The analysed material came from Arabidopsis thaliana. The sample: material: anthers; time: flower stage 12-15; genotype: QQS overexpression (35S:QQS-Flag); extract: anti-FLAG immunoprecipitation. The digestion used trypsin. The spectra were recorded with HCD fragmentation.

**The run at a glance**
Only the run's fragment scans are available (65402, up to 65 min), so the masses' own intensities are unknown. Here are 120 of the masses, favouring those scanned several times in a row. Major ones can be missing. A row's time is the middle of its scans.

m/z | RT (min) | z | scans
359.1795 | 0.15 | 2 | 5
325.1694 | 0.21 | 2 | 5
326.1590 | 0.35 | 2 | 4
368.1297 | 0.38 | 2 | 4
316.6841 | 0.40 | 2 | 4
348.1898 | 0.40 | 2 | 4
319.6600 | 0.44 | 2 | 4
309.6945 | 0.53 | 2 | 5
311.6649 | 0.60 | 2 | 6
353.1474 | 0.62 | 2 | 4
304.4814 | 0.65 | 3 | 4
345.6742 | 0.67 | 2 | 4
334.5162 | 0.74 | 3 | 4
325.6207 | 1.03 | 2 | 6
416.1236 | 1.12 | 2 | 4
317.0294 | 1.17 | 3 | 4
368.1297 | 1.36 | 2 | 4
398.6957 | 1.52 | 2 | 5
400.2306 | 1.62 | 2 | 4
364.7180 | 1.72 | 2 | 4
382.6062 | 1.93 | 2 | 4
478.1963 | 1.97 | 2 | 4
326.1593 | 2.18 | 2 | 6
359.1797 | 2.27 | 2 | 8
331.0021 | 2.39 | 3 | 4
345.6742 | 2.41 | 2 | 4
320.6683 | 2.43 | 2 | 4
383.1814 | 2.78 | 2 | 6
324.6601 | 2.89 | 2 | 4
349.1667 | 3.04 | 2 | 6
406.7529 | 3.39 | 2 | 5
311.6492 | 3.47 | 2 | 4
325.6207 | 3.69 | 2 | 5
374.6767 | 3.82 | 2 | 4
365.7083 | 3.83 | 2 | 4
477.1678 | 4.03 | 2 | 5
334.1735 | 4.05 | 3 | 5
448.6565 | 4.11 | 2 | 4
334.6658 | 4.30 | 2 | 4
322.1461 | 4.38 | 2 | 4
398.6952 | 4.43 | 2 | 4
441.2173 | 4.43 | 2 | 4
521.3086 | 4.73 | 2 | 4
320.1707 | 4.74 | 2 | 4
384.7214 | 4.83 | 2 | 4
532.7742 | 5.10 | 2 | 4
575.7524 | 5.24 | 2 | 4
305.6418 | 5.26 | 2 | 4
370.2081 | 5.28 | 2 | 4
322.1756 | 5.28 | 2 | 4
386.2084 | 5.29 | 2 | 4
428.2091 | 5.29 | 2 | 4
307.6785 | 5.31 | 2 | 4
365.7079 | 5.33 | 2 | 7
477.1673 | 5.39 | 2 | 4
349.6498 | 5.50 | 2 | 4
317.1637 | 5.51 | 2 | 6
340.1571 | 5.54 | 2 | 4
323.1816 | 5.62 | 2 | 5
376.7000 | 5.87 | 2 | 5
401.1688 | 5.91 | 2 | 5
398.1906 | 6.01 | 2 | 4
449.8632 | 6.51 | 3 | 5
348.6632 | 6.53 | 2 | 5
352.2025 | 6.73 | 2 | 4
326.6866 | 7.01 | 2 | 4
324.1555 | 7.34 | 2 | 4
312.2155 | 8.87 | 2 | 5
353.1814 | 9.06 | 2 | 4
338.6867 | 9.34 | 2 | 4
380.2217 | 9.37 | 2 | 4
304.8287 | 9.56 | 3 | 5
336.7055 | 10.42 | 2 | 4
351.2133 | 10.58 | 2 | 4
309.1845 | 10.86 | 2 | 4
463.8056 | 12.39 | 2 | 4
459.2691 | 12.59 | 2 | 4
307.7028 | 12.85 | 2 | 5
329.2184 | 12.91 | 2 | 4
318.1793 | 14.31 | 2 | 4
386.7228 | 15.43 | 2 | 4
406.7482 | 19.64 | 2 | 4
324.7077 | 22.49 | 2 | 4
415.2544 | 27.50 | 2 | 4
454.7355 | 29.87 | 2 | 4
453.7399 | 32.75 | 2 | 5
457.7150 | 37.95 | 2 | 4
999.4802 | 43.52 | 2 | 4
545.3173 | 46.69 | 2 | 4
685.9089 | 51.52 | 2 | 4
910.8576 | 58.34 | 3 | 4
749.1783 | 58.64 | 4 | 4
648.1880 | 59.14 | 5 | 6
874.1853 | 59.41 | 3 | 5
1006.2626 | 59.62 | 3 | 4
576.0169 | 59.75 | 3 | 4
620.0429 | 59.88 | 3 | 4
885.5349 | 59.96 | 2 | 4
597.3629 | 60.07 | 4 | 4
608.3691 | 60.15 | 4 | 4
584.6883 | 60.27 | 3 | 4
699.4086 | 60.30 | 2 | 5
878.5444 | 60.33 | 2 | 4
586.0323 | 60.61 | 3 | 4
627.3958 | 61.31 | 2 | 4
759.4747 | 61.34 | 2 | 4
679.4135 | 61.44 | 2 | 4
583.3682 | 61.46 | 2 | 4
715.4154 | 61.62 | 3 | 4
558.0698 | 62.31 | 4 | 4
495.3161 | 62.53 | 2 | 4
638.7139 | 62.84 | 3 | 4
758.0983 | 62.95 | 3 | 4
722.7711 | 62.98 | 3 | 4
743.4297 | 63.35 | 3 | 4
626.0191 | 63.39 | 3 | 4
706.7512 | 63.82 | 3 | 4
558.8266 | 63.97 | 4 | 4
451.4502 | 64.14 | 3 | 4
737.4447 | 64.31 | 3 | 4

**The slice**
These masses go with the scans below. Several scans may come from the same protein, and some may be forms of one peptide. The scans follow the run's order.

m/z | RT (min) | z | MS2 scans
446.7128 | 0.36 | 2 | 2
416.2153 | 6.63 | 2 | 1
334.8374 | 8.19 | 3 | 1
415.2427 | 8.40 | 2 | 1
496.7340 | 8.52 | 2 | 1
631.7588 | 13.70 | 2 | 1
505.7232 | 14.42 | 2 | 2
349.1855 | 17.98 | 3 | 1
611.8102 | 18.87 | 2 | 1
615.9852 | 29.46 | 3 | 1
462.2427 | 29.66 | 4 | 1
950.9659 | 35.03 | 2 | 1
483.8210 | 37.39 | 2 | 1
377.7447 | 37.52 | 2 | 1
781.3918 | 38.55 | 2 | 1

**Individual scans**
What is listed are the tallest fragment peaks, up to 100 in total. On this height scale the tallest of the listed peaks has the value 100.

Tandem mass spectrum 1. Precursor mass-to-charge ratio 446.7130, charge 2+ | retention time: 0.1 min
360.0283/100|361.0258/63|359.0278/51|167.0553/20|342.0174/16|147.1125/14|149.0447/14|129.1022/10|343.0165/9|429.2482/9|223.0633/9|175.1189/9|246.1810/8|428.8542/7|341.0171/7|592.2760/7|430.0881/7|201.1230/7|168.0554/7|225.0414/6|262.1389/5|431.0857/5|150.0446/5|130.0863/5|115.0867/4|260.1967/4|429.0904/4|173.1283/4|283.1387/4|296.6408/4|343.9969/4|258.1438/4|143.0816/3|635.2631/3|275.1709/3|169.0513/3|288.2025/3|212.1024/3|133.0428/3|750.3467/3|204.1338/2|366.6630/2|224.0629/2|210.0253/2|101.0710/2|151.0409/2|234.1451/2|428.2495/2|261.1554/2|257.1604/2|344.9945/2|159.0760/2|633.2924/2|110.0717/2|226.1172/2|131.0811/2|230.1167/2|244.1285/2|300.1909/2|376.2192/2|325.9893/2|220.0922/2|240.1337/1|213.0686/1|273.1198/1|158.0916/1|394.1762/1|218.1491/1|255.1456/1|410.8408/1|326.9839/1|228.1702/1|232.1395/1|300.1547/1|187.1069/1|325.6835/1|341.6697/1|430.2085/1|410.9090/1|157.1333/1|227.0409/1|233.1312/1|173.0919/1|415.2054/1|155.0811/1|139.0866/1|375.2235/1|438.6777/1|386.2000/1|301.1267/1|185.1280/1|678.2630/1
Interpretation: AASAPTC[Carbamidomethyl]SK (probable, 90%)
Ion assignments: 115.0867 (a2+); 129.1022 (y1-H2O+); 130.0863 (y1-NH3+); 133.0428 (C(cam) immonium); 143.0816 (b2+); 147.1125 (y1+); 212.1024 (b3-H2O+); 230.1167 (b3+); 234.1451 (y2+); 283.1387 (b4-H2O+); 296.6408 (y5++); 394.1762 (y3+); 592.2760 (y5+); 750.3467 (y7+)

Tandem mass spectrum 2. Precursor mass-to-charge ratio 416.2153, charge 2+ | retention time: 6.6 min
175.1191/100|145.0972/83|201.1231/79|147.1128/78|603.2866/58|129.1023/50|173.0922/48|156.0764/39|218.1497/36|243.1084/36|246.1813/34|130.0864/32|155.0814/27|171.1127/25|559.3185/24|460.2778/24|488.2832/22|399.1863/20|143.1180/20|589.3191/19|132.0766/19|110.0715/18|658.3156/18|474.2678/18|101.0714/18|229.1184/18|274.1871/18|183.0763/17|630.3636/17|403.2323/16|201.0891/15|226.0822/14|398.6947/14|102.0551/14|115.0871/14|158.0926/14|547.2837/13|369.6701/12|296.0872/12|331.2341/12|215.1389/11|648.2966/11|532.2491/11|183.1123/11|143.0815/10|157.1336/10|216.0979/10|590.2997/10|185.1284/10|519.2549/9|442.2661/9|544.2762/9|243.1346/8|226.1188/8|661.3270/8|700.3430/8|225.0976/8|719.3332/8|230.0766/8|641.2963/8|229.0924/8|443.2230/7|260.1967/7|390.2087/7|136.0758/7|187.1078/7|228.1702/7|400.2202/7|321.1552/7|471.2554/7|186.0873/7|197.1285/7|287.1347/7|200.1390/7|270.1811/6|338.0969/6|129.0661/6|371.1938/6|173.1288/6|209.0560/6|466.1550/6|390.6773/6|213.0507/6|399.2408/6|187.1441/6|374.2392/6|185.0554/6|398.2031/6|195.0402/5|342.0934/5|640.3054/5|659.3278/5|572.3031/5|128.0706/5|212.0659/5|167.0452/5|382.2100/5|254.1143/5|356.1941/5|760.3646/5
Interpretation: NQEEIAK (probable, 90%)
Ion assignments: 101.0714 (Q immonium); 102.0551 (E immonium); 129.1023 (y1-H2O+); 130.0864 (y1-NH3+); 147.1128 (y1+); 200.1390 (y2-H2O+); 201.1231 (y2-NH3+); 218.1497 (y2+); 225.0976 (b2-H2O+); 226.0822 (b2-NH3+); 243.1084 (b2+); 331.2341 (y3+); 442.2661 (y4-H2O+); 460.2778 (y4+); 589.3191 (y5+)

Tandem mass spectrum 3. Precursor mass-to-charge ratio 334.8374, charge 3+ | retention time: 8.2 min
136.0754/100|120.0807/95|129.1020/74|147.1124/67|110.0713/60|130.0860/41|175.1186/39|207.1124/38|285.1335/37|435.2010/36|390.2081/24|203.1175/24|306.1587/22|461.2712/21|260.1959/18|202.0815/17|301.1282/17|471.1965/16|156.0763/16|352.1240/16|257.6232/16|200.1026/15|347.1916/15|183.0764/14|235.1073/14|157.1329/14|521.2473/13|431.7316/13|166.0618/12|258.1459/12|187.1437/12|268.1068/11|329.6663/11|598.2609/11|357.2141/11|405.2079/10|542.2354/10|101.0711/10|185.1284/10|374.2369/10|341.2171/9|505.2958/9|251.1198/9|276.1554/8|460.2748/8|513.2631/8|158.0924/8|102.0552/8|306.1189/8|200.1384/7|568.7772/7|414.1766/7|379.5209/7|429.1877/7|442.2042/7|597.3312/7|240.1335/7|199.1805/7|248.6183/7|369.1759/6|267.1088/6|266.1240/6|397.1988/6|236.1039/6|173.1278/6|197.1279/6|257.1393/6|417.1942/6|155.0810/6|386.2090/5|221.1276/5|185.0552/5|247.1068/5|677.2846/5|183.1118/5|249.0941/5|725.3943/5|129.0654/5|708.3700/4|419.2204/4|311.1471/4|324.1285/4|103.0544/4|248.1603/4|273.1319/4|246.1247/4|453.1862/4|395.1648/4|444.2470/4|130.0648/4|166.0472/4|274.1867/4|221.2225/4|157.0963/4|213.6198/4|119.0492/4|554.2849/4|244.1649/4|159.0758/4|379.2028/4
Interpretation: FHEGASNLK (confident, 99%)
Ion assignments: 102.0552 (E immonium); 110.0713 (H immonium); 120.0807 (F immonium); 129.1020 (y1-H2O+); 130.0860 (y1-NH3+); 147.1124 (y1+); 236.1039 (b4++); 257.1393 (a2+); 258.1459 (y5-NH3++); 260.1959 (y2+); 285.1335 (b2+); 306.1189 (int. HEG-H2O); 324.1285 (int. HEG); 357.2141 (y3-NH3+); 374.2369 (y3+); 395.1648 (int. HEGA); 414.1766 (b3+); 444.2470 (y4-NH3+); 453.1862 (b4-H2O+); 461.2712 (y4+); 471.1965 (b4+); 542.2354 (b5+)

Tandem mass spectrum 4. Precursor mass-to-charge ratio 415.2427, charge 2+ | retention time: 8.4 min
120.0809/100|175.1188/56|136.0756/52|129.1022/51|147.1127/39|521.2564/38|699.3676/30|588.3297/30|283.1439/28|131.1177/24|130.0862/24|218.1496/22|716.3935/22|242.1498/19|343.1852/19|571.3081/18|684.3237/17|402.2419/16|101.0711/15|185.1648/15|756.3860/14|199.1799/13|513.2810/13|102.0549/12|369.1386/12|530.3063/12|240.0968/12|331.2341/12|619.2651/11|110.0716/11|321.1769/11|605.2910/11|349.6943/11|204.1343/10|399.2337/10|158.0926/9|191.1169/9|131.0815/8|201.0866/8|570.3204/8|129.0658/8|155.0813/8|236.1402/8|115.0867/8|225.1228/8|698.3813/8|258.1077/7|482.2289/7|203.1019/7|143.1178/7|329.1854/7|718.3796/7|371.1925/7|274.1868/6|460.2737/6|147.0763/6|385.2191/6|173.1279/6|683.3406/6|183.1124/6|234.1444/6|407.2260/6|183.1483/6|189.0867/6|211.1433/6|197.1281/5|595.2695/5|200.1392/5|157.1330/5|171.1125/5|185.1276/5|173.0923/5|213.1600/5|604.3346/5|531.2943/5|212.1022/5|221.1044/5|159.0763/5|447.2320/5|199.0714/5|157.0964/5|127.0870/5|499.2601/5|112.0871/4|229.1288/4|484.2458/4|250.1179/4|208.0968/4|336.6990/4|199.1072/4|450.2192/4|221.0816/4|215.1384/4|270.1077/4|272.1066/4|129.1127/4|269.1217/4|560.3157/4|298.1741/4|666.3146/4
Interpretation: IQQELAK (probable, 90%)
Ion assignments: 101.0711 (Q immonium); 102.0549 (E immonium); 129.1022 (y1-H2O+); 130.0862 (y1-NH3+); 147.1127 (y1+); 200.1392 (y2-H2O+); 218.1496 (y2+); 225.1228 (b2-NH3+); 242.1498 (b2+); 331.2341 (y3+); 349.6943 (y6-H2O++); 371.1925 (int. QEL); 460.2737 (y4+); 482.2289 (b4-NH3+); 570.3204 (y5-H2O+); 571.3081 (y5-NH3+); 588.3297 (y5+); 698.3813 (y6-H2O+); 699.3676 (y6-NH3+); 716.3935 (y6+)

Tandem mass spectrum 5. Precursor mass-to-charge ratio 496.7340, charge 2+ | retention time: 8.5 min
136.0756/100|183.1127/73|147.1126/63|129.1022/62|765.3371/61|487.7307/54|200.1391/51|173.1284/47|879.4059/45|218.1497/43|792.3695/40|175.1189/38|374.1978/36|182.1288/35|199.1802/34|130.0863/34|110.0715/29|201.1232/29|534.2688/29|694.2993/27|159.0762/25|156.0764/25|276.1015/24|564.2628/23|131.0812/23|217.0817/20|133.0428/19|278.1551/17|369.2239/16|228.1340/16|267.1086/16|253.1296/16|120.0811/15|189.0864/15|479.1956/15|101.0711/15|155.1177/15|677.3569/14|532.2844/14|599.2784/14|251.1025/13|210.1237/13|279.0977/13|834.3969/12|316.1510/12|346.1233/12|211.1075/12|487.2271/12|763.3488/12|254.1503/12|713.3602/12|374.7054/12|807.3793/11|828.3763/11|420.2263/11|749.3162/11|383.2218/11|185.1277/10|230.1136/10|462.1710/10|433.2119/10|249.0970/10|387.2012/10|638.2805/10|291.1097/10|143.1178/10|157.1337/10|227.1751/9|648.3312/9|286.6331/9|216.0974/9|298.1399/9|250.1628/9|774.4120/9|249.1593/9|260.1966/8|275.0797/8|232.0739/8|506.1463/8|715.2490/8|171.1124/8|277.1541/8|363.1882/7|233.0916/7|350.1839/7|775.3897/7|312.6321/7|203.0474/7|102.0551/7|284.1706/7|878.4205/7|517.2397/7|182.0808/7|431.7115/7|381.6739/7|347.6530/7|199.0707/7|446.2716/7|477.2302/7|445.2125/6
Interpretation: QVAC[Carbamidomethyl]NC[Carbamidomethyl]LK (confident, 99%)
Ion assignments: 101.0711 (a1+); 129.1022 (y1-H2O+); 130.0863 (y1-NH3+); 133.0428 (C(cam) immonium); 147.1126 (y1+); 200.1391 (a2+); 210.1237 (b2-H2O+); 211.1075 (b2-NH3+); 228.1340 (b2+); 260.1966 (y2+); 347.6530 (y5++); 420.2263 (y3+); 487.7307 (p-H2O++); 506.1463 (int. AC[Carbamidomethyl]NC[Carbamidomethyl]); 517.2397 (y4-NH3+); 534.2688 (y4+); 694.2993 (y5+); 765.3371 (y6+)

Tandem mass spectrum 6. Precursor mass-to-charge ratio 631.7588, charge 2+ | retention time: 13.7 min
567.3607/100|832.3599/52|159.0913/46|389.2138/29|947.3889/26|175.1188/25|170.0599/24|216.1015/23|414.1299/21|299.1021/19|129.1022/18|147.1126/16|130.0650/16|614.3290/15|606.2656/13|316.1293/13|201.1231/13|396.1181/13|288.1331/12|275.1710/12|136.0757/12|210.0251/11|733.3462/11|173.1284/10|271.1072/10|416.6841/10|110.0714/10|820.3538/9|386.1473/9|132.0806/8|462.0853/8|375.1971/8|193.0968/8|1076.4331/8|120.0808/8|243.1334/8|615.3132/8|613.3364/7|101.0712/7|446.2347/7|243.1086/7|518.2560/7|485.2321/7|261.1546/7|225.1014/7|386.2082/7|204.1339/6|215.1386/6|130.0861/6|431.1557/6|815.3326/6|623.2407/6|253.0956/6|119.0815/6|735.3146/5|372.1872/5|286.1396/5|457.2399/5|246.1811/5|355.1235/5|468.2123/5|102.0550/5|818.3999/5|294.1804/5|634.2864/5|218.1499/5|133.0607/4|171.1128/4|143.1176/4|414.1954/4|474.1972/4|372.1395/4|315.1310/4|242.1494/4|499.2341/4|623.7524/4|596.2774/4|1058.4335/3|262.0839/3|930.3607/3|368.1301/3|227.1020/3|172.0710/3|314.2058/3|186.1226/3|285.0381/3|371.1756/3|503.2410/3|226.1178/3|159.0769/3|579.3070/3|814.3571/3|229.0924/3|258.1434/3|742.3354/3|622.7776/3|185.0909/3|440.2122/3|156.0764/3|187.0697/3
Interpretation: WEDPEC[Carbamidomethyl]ANGGK (confident, 99%)
Ion assignments: 102.0550 (E immonium); 129.1022 (y1-H2O+); 130.0861 (y1-NH3+); 147.1126 (y1+); 159.0913 (W immonium); 186.1226 (y2-H2O+); 204.1339 (y2+); 229.0924 (int. NGG); 243.1086 (int. ANG); 261.1546 (y3+); 288.1331 (a2+); 316.1293 (b2+); 375.1971 (y4+); 416.6841 (y8++); 431.1557 (b3+); 446.2347 (y5+); 474.1972 (y9++); 606.2656 (y6+); 623.2407 (p-NH3++); 735.3146 (y7+); 814.3571 (y8-H2O+); 815.3326 (y8-NH3+); 832.3599 (y8+); 930.3607 (y9-NH3+); 947.3889 (y9+); 1076.4331 (y10+)

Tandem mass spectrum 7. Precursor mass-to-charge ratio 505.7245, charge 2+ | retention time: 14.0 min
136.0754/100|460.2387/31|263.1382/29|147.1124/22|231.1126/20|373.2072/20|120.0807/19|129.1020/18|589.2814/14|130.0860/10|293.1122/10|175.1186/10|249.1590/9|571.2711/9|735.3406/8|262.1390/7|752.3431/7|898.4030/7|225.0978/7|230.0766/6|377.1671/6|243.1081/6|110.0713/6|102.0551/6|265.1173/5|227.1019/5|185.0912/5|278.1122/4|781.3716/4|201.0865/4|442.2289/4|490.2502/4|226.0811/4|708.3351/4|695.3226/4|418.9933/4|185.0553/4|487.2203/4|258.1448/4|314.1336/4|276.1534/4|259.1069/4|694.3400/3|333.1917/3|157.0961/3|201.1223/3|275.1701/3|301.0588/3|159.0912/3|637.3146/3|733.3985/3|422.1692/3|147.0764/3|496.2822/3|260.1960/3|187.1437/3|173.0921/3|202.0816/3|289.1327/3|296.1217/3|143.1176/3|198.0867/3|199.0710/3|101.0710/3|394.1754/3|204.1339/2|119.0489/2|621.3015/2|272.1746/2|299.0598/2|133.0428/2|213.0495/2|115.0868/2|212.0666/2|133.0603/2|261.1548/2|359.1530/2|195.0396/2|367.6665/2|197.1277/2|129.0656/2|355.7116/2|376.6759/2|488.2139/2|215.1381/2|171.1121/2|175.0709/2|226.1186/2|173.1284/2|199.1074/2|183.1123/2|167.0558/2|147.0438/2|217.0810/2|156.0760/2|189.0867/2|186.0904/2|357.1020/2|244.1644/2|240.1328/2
Interpretation: DNSGFIDDK (confident, 99%)
Ion assignments: 120.0807 (F immonium); 129.1020 (y1-H2O+); 130.0860 (y1-NH3+); 147.1124 (y1+); 202.0816 (a2+); 212.0666 (b2-H2O+); 213.0495 (b2-NH3+); 230.0766 (b2+); 262.1390 (y2+); 357.1020 (b4-NH3+); 359.1530 (y3-H2O+); 377.1671 (y3+); 490.2502 (y4+); 637.3146 (y5+); 694.3400 (y6+); 781.3716 (y7+)

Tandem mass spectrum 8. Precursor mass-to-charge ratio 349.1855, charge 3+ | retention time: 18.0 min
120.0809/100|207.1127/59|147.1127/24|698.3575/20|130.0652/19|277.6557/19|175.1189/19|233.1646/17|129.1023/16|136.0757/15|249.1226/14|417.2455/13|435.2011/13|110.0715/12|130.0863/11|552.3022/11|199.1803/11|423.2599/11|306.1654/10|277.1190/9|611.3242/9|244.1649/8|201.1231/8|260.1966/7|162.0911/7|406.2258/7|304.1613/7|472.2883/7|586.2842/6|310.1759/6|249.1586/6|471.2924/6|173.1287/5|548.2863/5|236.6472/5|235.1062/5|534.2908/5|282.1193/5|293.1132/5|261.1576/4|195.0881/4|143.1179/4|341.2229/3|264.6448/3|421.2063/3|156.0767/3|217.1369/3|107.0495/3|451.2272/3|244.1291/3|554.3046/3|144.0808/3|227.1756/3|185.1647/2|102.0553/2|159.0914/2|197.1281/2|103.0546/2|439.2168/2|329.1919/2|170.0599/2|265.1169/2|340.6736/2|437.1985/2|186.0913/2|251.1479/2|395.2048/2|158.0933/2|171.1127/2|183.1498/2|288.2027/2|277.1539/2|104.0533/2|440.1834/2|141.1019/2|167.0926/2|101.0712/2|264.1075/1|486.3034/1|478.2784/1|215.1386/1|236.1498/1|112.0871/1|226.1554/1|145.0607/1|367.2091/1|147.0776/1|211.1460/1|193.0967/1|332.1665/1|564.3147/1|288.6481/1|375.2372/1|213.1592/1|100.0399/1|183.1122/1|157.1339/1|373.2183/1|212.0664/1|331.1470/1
Interpretation: SFISGHIER (confident, 99%)
Ion assignments: 102.0553 (E immonium); 110.0715 (H immonium); 112.0871 (R-NH3 immonium); 120.0809 (F immonium); 145.0607 (int. SG); 158.0933 (y1-NH3+); 167.0926 (int. GH-CO); 173.1287 (int. IS-CO); 175.1189 (y1+); 183.1122 (int. IS-H2O); 195.0881 (int. GH); 201.1231 (int. IS); 207.1127 (a2+); 233.1646 (int. FI-CO); 235.1062 (b2+); 251.1479 (int. HI); 261.1576 (int. FI); 264.1075 (int. SGH-H2O); 277.6557 (y4++); 282.1193 (int. SGH); 304.1613 (y2+); 306.1654 (y5++); 340.6736 (y6-H2O++); 395.2048 (int. ISGH); 406.2258 (y7++); 417.2455 (y3+); 554.3046 (y4+); 611.3242 (y5+); 698.3575 (y6+)

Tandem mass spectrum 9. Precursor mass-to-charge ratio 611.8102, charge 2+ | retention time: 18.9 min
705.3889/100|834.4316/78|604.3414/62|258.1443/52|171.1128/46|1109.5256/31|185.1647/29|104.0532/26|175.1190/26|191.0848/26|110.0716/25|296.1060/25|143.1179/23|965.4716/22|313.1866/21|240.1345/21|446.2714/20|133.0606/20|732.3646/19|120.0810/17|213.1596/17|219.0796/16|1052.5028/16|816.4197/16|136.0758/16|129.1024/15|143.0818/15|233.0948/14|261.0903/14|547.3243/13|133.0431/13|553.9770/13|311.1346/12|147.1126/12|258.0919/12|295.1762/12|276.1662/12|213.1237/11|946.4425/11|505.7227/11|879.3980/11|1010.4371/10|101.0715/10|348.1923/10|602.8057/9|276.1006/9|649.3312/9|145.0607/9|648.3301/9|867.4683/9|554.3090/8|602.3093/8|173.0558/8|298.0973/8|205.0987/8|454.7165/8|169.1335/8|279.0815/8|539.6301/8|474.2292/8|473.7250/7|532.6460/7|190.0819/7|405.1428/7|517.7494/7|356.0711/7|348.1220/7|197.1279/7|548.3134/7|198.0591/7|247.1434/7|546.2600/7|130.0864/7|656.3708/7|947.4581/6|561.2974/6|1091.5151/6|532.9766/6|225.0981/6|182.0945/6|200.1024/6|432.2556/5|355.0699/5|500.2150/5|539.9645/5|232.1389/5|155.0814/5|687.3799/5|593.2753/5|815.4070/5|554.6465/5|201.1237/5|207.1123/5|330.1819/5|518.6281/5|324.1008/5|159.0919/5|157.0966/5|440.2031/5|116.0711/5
Interpretation: LGSMETGTGLTR (confident, 99%)
Ion assignments: 104.0532 (M immonium); 143.1179 (a2+); 145.0607 (int. GS); 171.1128 (b2+); 175.1190 (y1+); 191.0848 (int. SM-CO); 219.0796 (int. SM); 233.0948 (int. ME-CO); 240.1345 (b3-H2O+); 258.0919 (int. GSM-H2O); 258.1443 (b3+); 261.0903 (int. ME); 276.1006 (int. GSM); 276.1662 (y2+); 348.1220 (int. SME); 405.1428 (int. GSME); 446.2714 (y4+); 474.2292 (y9-H2O++); 500.2150 (b5-H2O+); 517.7494 (y10-H2O++); 546.2600 (y11-H2O++); 547.3243 (y5+); 602.8057 (p-H2O++); 604.3414 (y6+); 687.3799 (y7-H2O+); 705.3889 (y7+); 816.4197 (y8-H2O+); 834.4316 (y8+); 947.4581 (b10+); 965.4716 (y9+); 1052.5028 (y10+); 1091.5151 (y11-H2O+); 1109.5256 (y11+)

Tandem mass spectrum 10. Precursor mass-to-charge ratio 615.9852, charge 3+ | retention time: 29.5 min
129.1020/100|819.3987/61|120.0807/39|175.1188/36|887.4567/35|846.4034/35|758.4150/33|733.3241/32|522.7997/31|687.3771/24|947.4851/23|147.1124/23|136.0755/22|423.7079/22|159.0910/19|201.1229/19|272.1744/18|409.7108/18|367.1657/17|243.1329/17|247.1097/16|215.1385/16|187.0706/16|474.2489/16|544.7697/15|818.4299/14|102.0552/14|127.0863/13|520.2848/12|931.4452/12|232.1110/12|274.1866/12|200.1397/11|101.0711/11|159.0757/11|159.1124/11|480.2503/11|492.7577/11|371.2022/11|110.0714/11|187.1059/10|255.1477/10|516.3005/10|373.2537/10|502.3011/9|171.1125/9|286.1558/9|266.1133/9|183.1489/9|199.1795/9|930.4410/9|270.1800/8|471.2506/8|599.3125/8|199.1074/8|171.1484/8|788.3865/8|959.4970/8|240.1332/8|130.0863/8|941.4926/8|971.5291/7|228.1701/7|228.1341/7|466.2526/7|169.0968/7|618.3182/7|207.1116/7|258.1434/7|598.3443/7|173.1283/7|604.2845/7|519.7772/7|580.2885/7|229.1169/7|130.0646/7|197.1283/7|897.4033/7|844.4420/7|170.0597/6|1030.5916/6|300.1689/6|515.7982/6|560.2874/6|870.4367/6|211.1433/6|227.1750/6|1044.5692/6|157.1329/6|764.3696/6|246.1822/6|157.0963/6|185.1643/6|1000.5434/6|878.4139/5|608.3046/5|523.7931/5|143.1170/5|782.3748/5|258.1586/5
Interpretation: ISHHEEIIEAANEVVR (confident, 99%)
Ion assignments: 102.0552 (E immonium); 110.0714 (H immonium); 173.1283 (a2+); 175.1188 (y1+); 201.1229 (b2+); 229.1169 (b4-H2O++); 274.1866 (y2+); 367.1657 (b6++); 373.2537 (y3+); 423.7079 (b7++); 480.2503 (b8++); 502.3011 (y4+); 544.7697 (b9++); 580.2885 (b10++); 599.3125 (y5-NH3+); 604.2845 (b5+); 687.3771 (y6+); 733.3241 (b6+); 758.4150 (y7+); 846.4034 (b7+); 870.4367 (y8-NH3+); 887.4567 (y8+); 959.4970 (b8+); 1000.5434 (y9+)

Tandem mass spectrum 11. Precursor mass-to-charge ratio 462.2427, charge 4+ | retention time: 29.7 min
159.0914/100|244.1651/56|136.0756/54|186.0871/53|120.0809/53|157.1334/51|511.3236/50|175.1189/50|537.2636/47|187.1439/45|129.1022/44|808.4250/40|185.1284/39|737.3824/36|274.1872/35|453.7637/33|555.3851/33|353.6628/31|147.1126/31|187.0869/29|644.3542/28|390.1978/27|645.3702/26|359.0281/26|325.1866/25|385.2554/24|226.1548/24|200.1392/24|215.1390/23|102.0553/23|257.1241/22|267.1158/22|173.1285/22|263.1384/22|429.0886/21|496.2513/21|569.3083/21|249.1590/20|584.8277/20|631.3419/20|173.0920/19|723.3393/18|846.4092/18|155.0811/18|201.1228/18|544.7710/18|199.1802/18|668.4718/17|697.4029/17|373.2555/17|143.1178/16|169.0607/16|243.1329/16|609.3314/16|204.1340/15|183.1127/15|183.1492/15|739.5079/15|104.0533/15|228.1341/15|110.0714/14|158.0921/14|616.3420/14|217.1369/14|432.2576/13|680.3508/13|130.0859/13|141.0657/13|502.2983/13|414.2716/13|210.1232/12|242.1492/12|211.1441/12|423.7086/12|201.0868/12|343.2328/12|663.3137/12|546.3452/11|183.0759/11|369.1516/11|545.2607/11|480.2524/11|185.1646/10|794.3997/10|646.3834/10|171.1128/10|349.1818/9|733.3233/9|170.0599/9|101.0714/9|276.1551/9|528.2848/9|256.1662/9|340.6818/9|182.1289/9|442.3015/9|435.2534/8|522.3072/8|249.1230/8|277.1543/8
Same neutral mass as scan 10, in a different charge state and at about the same time. Shared peaks include that scan's b7+, b7++, b8++, b9++, y1+, y2+, y3+ and y4+.
Interpretation: ISHHEEIIEAANEVVR (probable, 90%)
Ion assignments: 102.0553 (E immonium); 110.0714 (H immonium); 158.0921 (y1-NH3+); 173.1285 (a2+); 175.1189 (y1+); 183.1127 (b2-H2O+); 201.1228 (b2+); 274.1872 (y2+); 373.2555 (y3+); 423.7086 (b7++); 480.2524 (b8++); 502.2983 (y4+); 544.7710 (b9++); 616.3420 (y5+); 733.3233 (b6+); 846.4092 (b7+)

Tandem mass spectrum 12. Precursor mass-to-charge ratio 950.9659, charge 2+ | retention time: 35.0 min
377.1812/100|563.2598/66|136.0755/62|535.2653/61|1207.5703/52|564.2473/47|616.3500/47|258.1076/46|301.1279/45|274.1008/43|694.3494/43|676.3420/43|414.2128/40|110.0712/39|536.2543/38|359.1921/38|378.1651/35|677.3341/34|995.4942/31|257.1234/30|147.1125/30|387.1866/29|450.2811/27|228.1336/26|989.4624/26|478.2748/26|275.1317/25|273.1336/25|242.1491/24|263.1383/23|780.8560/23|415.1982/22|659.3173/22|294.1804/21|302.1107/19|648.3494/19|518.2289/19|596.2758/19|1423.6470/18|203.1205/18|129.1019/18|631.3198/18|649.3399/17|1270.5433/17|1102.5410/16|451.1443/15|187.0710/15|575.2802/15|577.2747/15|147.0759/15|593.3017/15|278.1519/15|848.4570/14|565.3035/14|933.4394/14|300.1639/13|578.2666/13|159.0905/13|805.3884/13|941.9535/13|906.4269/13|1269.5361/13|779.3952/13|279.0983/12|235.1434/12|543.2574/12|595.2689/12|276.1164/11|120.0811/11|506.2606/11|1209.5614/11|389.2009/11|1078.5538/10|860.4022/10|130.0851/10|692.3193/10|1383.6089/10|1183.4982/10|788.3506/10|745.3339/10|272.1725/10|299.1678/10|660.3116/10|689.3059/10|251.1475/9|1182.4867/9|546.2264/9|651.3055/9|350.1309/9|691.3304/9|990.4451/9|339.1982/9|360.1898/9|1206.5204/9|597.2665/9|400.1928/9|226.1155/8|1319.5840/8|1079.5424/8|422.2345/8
Interpretation: LNLHSEPDGPFTGNGAFK (confident, 99%)
Ion assignments: 110.0712 (H immonium); 120.0811 (F immonium); 129.1019 (y1-H2O+); 130.0851 (y1-NH3+); 147.1125 (y1+); 228.1336 (b2+); 294.1804 (y2+); 422.2345 (y4+); 450.2811 (a4+); 478.2748 (b4+); 565.3035 (b5+); 593.3017 (y6+); 676.3420 (b6-H2O+); 694.3494 (b6+); 780.8560 (y15++); 906.4269 (b8+); 941.9535 (p-H2O++); 995.4942 (y10+); 1207.5703 (b11+); 1319.5840 (y13-NH3+); 1423.6470 (y14+)

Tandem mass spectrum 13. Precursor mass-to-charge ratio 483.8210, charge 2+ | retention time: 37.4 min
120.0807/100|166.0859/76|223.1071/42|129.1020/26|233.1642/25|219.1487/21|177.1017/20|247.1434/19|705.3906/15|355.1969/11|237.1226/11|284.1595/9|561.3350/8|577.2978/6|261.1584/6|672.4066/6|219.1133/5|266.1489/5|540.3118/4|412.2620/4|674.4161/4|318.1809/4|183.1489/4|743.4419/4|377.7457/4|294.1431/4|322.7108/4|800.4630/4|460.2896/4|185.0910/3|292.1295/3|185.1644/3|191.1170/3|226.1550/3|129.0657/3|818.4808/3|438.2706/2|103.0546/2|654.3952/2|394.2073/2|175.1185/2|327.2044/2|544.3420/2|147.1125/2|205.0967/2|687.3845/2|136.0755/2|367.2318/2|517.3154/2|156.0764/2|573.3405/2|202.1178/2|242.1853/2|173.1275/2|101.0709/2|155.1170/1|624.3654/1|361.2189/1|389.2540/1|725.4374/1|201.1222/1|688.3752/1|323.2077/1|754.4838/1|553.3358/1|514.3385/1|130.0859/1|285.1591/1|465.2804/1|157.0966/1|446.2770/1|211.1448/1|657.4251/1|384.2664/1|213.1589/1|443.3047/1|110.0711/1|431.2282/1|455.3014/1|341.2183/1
Interpretation: LVPIAVLNK (probable, 90%)
Ion assignments: 129.1020 (y1-H2O+); 130.0859 (y1-NH3+); 147.1125 (y1+); 185.1644 (a2+); 213.1589 (b2+); 261.1584 (y2+); 377.7457 (y7++); 544.3420 (y5+); 657.4251 (y6+); 754.4838 (y7+)

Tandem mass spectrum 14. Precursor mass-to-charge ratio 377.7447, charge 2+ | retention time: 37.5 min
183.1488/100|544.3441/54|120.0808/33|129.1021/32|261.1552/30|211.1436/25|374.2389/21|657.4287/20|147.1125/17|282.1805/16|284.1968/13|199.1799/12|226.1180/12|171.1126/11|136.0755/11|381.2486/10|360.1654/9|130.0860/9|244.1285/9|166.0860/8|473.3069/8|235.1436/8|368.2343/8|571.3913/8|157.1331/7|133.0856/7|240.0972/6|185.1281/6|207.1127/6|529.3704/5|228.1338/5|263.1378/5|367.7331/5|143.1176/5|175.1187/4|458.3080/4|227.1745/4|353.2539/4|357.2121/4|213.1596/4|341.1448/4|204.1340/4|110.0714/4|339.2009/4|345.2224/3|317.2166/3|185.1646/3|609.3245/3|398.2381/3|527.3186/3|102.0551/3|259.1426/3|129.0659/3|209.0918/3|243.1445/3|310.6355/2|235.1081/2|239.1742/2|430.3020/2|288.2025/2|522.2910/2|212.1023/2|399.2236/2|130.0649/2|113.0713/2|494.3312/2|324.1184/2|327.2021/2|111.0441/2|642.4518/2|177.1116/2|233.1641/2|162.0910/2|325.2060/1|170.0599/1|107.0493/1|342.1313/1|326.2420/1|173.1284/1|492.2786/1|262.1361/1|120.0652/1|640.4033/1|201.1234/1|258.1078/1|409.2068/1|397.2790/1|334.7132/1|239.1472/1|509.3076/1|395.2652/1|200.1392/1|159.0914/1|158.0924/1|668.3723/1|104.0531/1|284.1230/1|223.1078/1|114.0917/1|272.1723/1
Against scan 13, the neutral mass is about 212.15 Da lighter. The peaks in common include scan 13's y1+, y2+, y5+ and y6+.
Interpretation: PIAVLNK (confident, 99%)
Ion assignments: 129.1021 (y1-H2O+); 130.0860 (y1-NH3+); 143.1176 (int. AV-CO); 147.1125 (y1+); 157.1331 (int. IA-CO); 171.1126 (int. AV); 183.1488 (a2+); 185.1281 (int. IA); 185.1646 (int. VL-CO); 200.1392 (int. LN-CO); 211.1436 (b2+); 213.1596 (int. VL); 228.1338 (int. LN); 243.1445 (y2-H2O+); 244.1285 (y2-NH3+); 261.1552 (y2+); 282.1805 (b3+); 284.1968 (int. IAV); 327.2021 (int. VLN); 353.2539 (a4+); 357.2121 (y3-NH3+); 374.2389 (y3+); 381.2486 (b4+); 397.2790 (int. IAVL); 398.2381 (int. AVLN); 473.3069 (y4+); 494.3312 (b5+); 527.3186 (y5-NH3+); 544.3441 (y5+); 640.4033 (y6-NH3+); 657.4287 (y6+)

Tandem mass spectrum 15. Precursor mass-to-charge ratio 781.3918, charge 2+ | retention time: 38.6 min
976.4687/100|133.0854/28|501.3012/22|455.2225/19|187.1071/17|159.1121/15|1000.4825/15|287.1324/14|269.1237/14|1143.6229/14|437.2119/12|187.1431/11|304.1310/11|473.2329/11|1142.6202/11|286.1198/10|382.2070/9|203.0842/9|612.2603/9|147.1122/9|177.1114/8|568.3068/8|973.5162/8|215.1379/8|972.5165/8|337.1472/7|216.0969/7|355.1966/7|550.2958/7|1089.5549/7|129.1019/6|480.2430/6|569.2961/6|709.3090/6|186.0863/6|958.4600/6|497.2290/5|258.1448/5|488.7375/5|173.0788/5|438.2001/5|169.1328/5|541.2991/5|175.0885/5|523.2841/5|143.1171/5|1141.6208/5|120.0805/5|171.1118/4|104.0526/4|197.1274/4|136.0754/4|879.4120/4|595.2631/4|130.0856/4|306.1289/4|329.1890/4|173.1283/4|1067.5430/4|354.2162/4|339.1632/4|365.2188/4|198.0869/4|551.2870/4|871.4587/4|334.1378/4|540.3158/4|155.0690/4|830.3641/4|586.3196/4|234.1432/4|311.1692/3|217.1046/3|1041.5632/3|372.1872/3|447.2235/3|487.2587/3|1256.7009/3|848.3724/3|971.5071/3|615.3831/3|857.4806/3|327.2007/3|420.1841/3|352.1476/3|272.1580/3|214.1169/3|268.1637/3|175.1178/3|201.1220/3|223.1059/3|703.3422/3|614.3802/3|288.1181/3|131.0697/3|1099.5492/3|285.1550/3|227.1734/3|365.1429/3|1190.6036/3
Interpretation: SVANTIPGINDDFAK (probable, 90%)
Ion assignments: 120.0805 (F immonium); 129.1019 (y1-H2O+); 130.0856 (y1-NH3+); 147.1122 (y1+); 159.1121 (a2+); 187.1071 (b2+); 201.1220 (y2-NH3+); 258.1448 (b3+); 268.1637 (int. IPG); 269.1237 (int. ANT-H2O); 285.1550 (int. VAN); 287.1324 (int. ANT); 334.1378 (int. DFA); 365.2188 (y3+); 372.1872 (b4+); 382.2070 (int. PGIN); 455.2225 (b5-H2O+); 473.2329 (b5+); 480.2430 (y4+); 488.7375 (y9++); 568.3068 (b6-H2O+); 569.2961 (b6-NH3+); 586.3196 (b6+); 595.2631 (y5+); 612.2603 (int. PGINDD); 709.3090 (y6+); 879.4120 (y8+); 958.4600 (y9-H2O+); 976.4687 (y9+); 1089.5549 (y10+); 1190.6036 (y11+)

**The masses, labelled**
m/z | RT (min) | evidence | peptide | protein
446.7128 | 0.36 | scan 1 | AASAPTC[Carbamidomethyl]SK | TPP2
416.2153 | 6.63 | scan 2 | NQEEIAK | TPP2
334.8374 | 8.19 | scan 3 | FHEGASNLK | TPP2
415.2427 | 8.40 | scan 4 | IQQELAK | -
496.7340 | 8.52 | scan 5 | QVAC[Carbamidomethyl]NC[Carbamidomethyl]LK | LTP11
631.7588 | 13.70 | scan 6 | WEDPEC[Carbamidomethyl]ANGGK | EIF(ISO)4E
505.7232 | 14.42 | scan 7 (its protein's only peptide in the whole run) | DNSGFIDDK | CML49 (rests on one peptide)
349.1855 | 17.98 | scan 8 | SFISGHIER | TPP2
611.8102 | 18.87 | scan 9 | LGSMETGTGLTR | TPP2
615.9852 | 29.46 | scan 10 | ISHHEEIIEAANEVVR | TPP2
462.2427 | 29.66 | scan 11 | ISHHEEIIEAANEVVR | TPP2
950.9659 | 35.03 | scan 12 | LNLHSEPDGPFTGNGAFK | TPP2
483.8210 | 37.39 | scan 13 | LVPIAVLNK | TPP2
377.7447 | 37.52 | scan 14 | PIAVLNK | TPP2
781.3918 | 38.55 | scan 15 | SVANTIPGINDDFAK | LTP11

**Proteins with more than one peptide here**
- Scans 1, 2, 3, 8, 9, 10, 11, 12, 13 and 14: 9 peptides of Tripeptidyl-peptidase 2 (TPP2, F4JVN6). These scans cover residues 243-249, 409-420, 672-680, 771-779, 904-912, 1038-1055, 1130-1138 and 1205-1220 of its 1380 residues.
- Scans 5 and 15: 2 peptides of Non-specific lipid-transfer protein 11 (LTP11, Q2V3C1). These scans cover residues 73-95 of its 119 residues.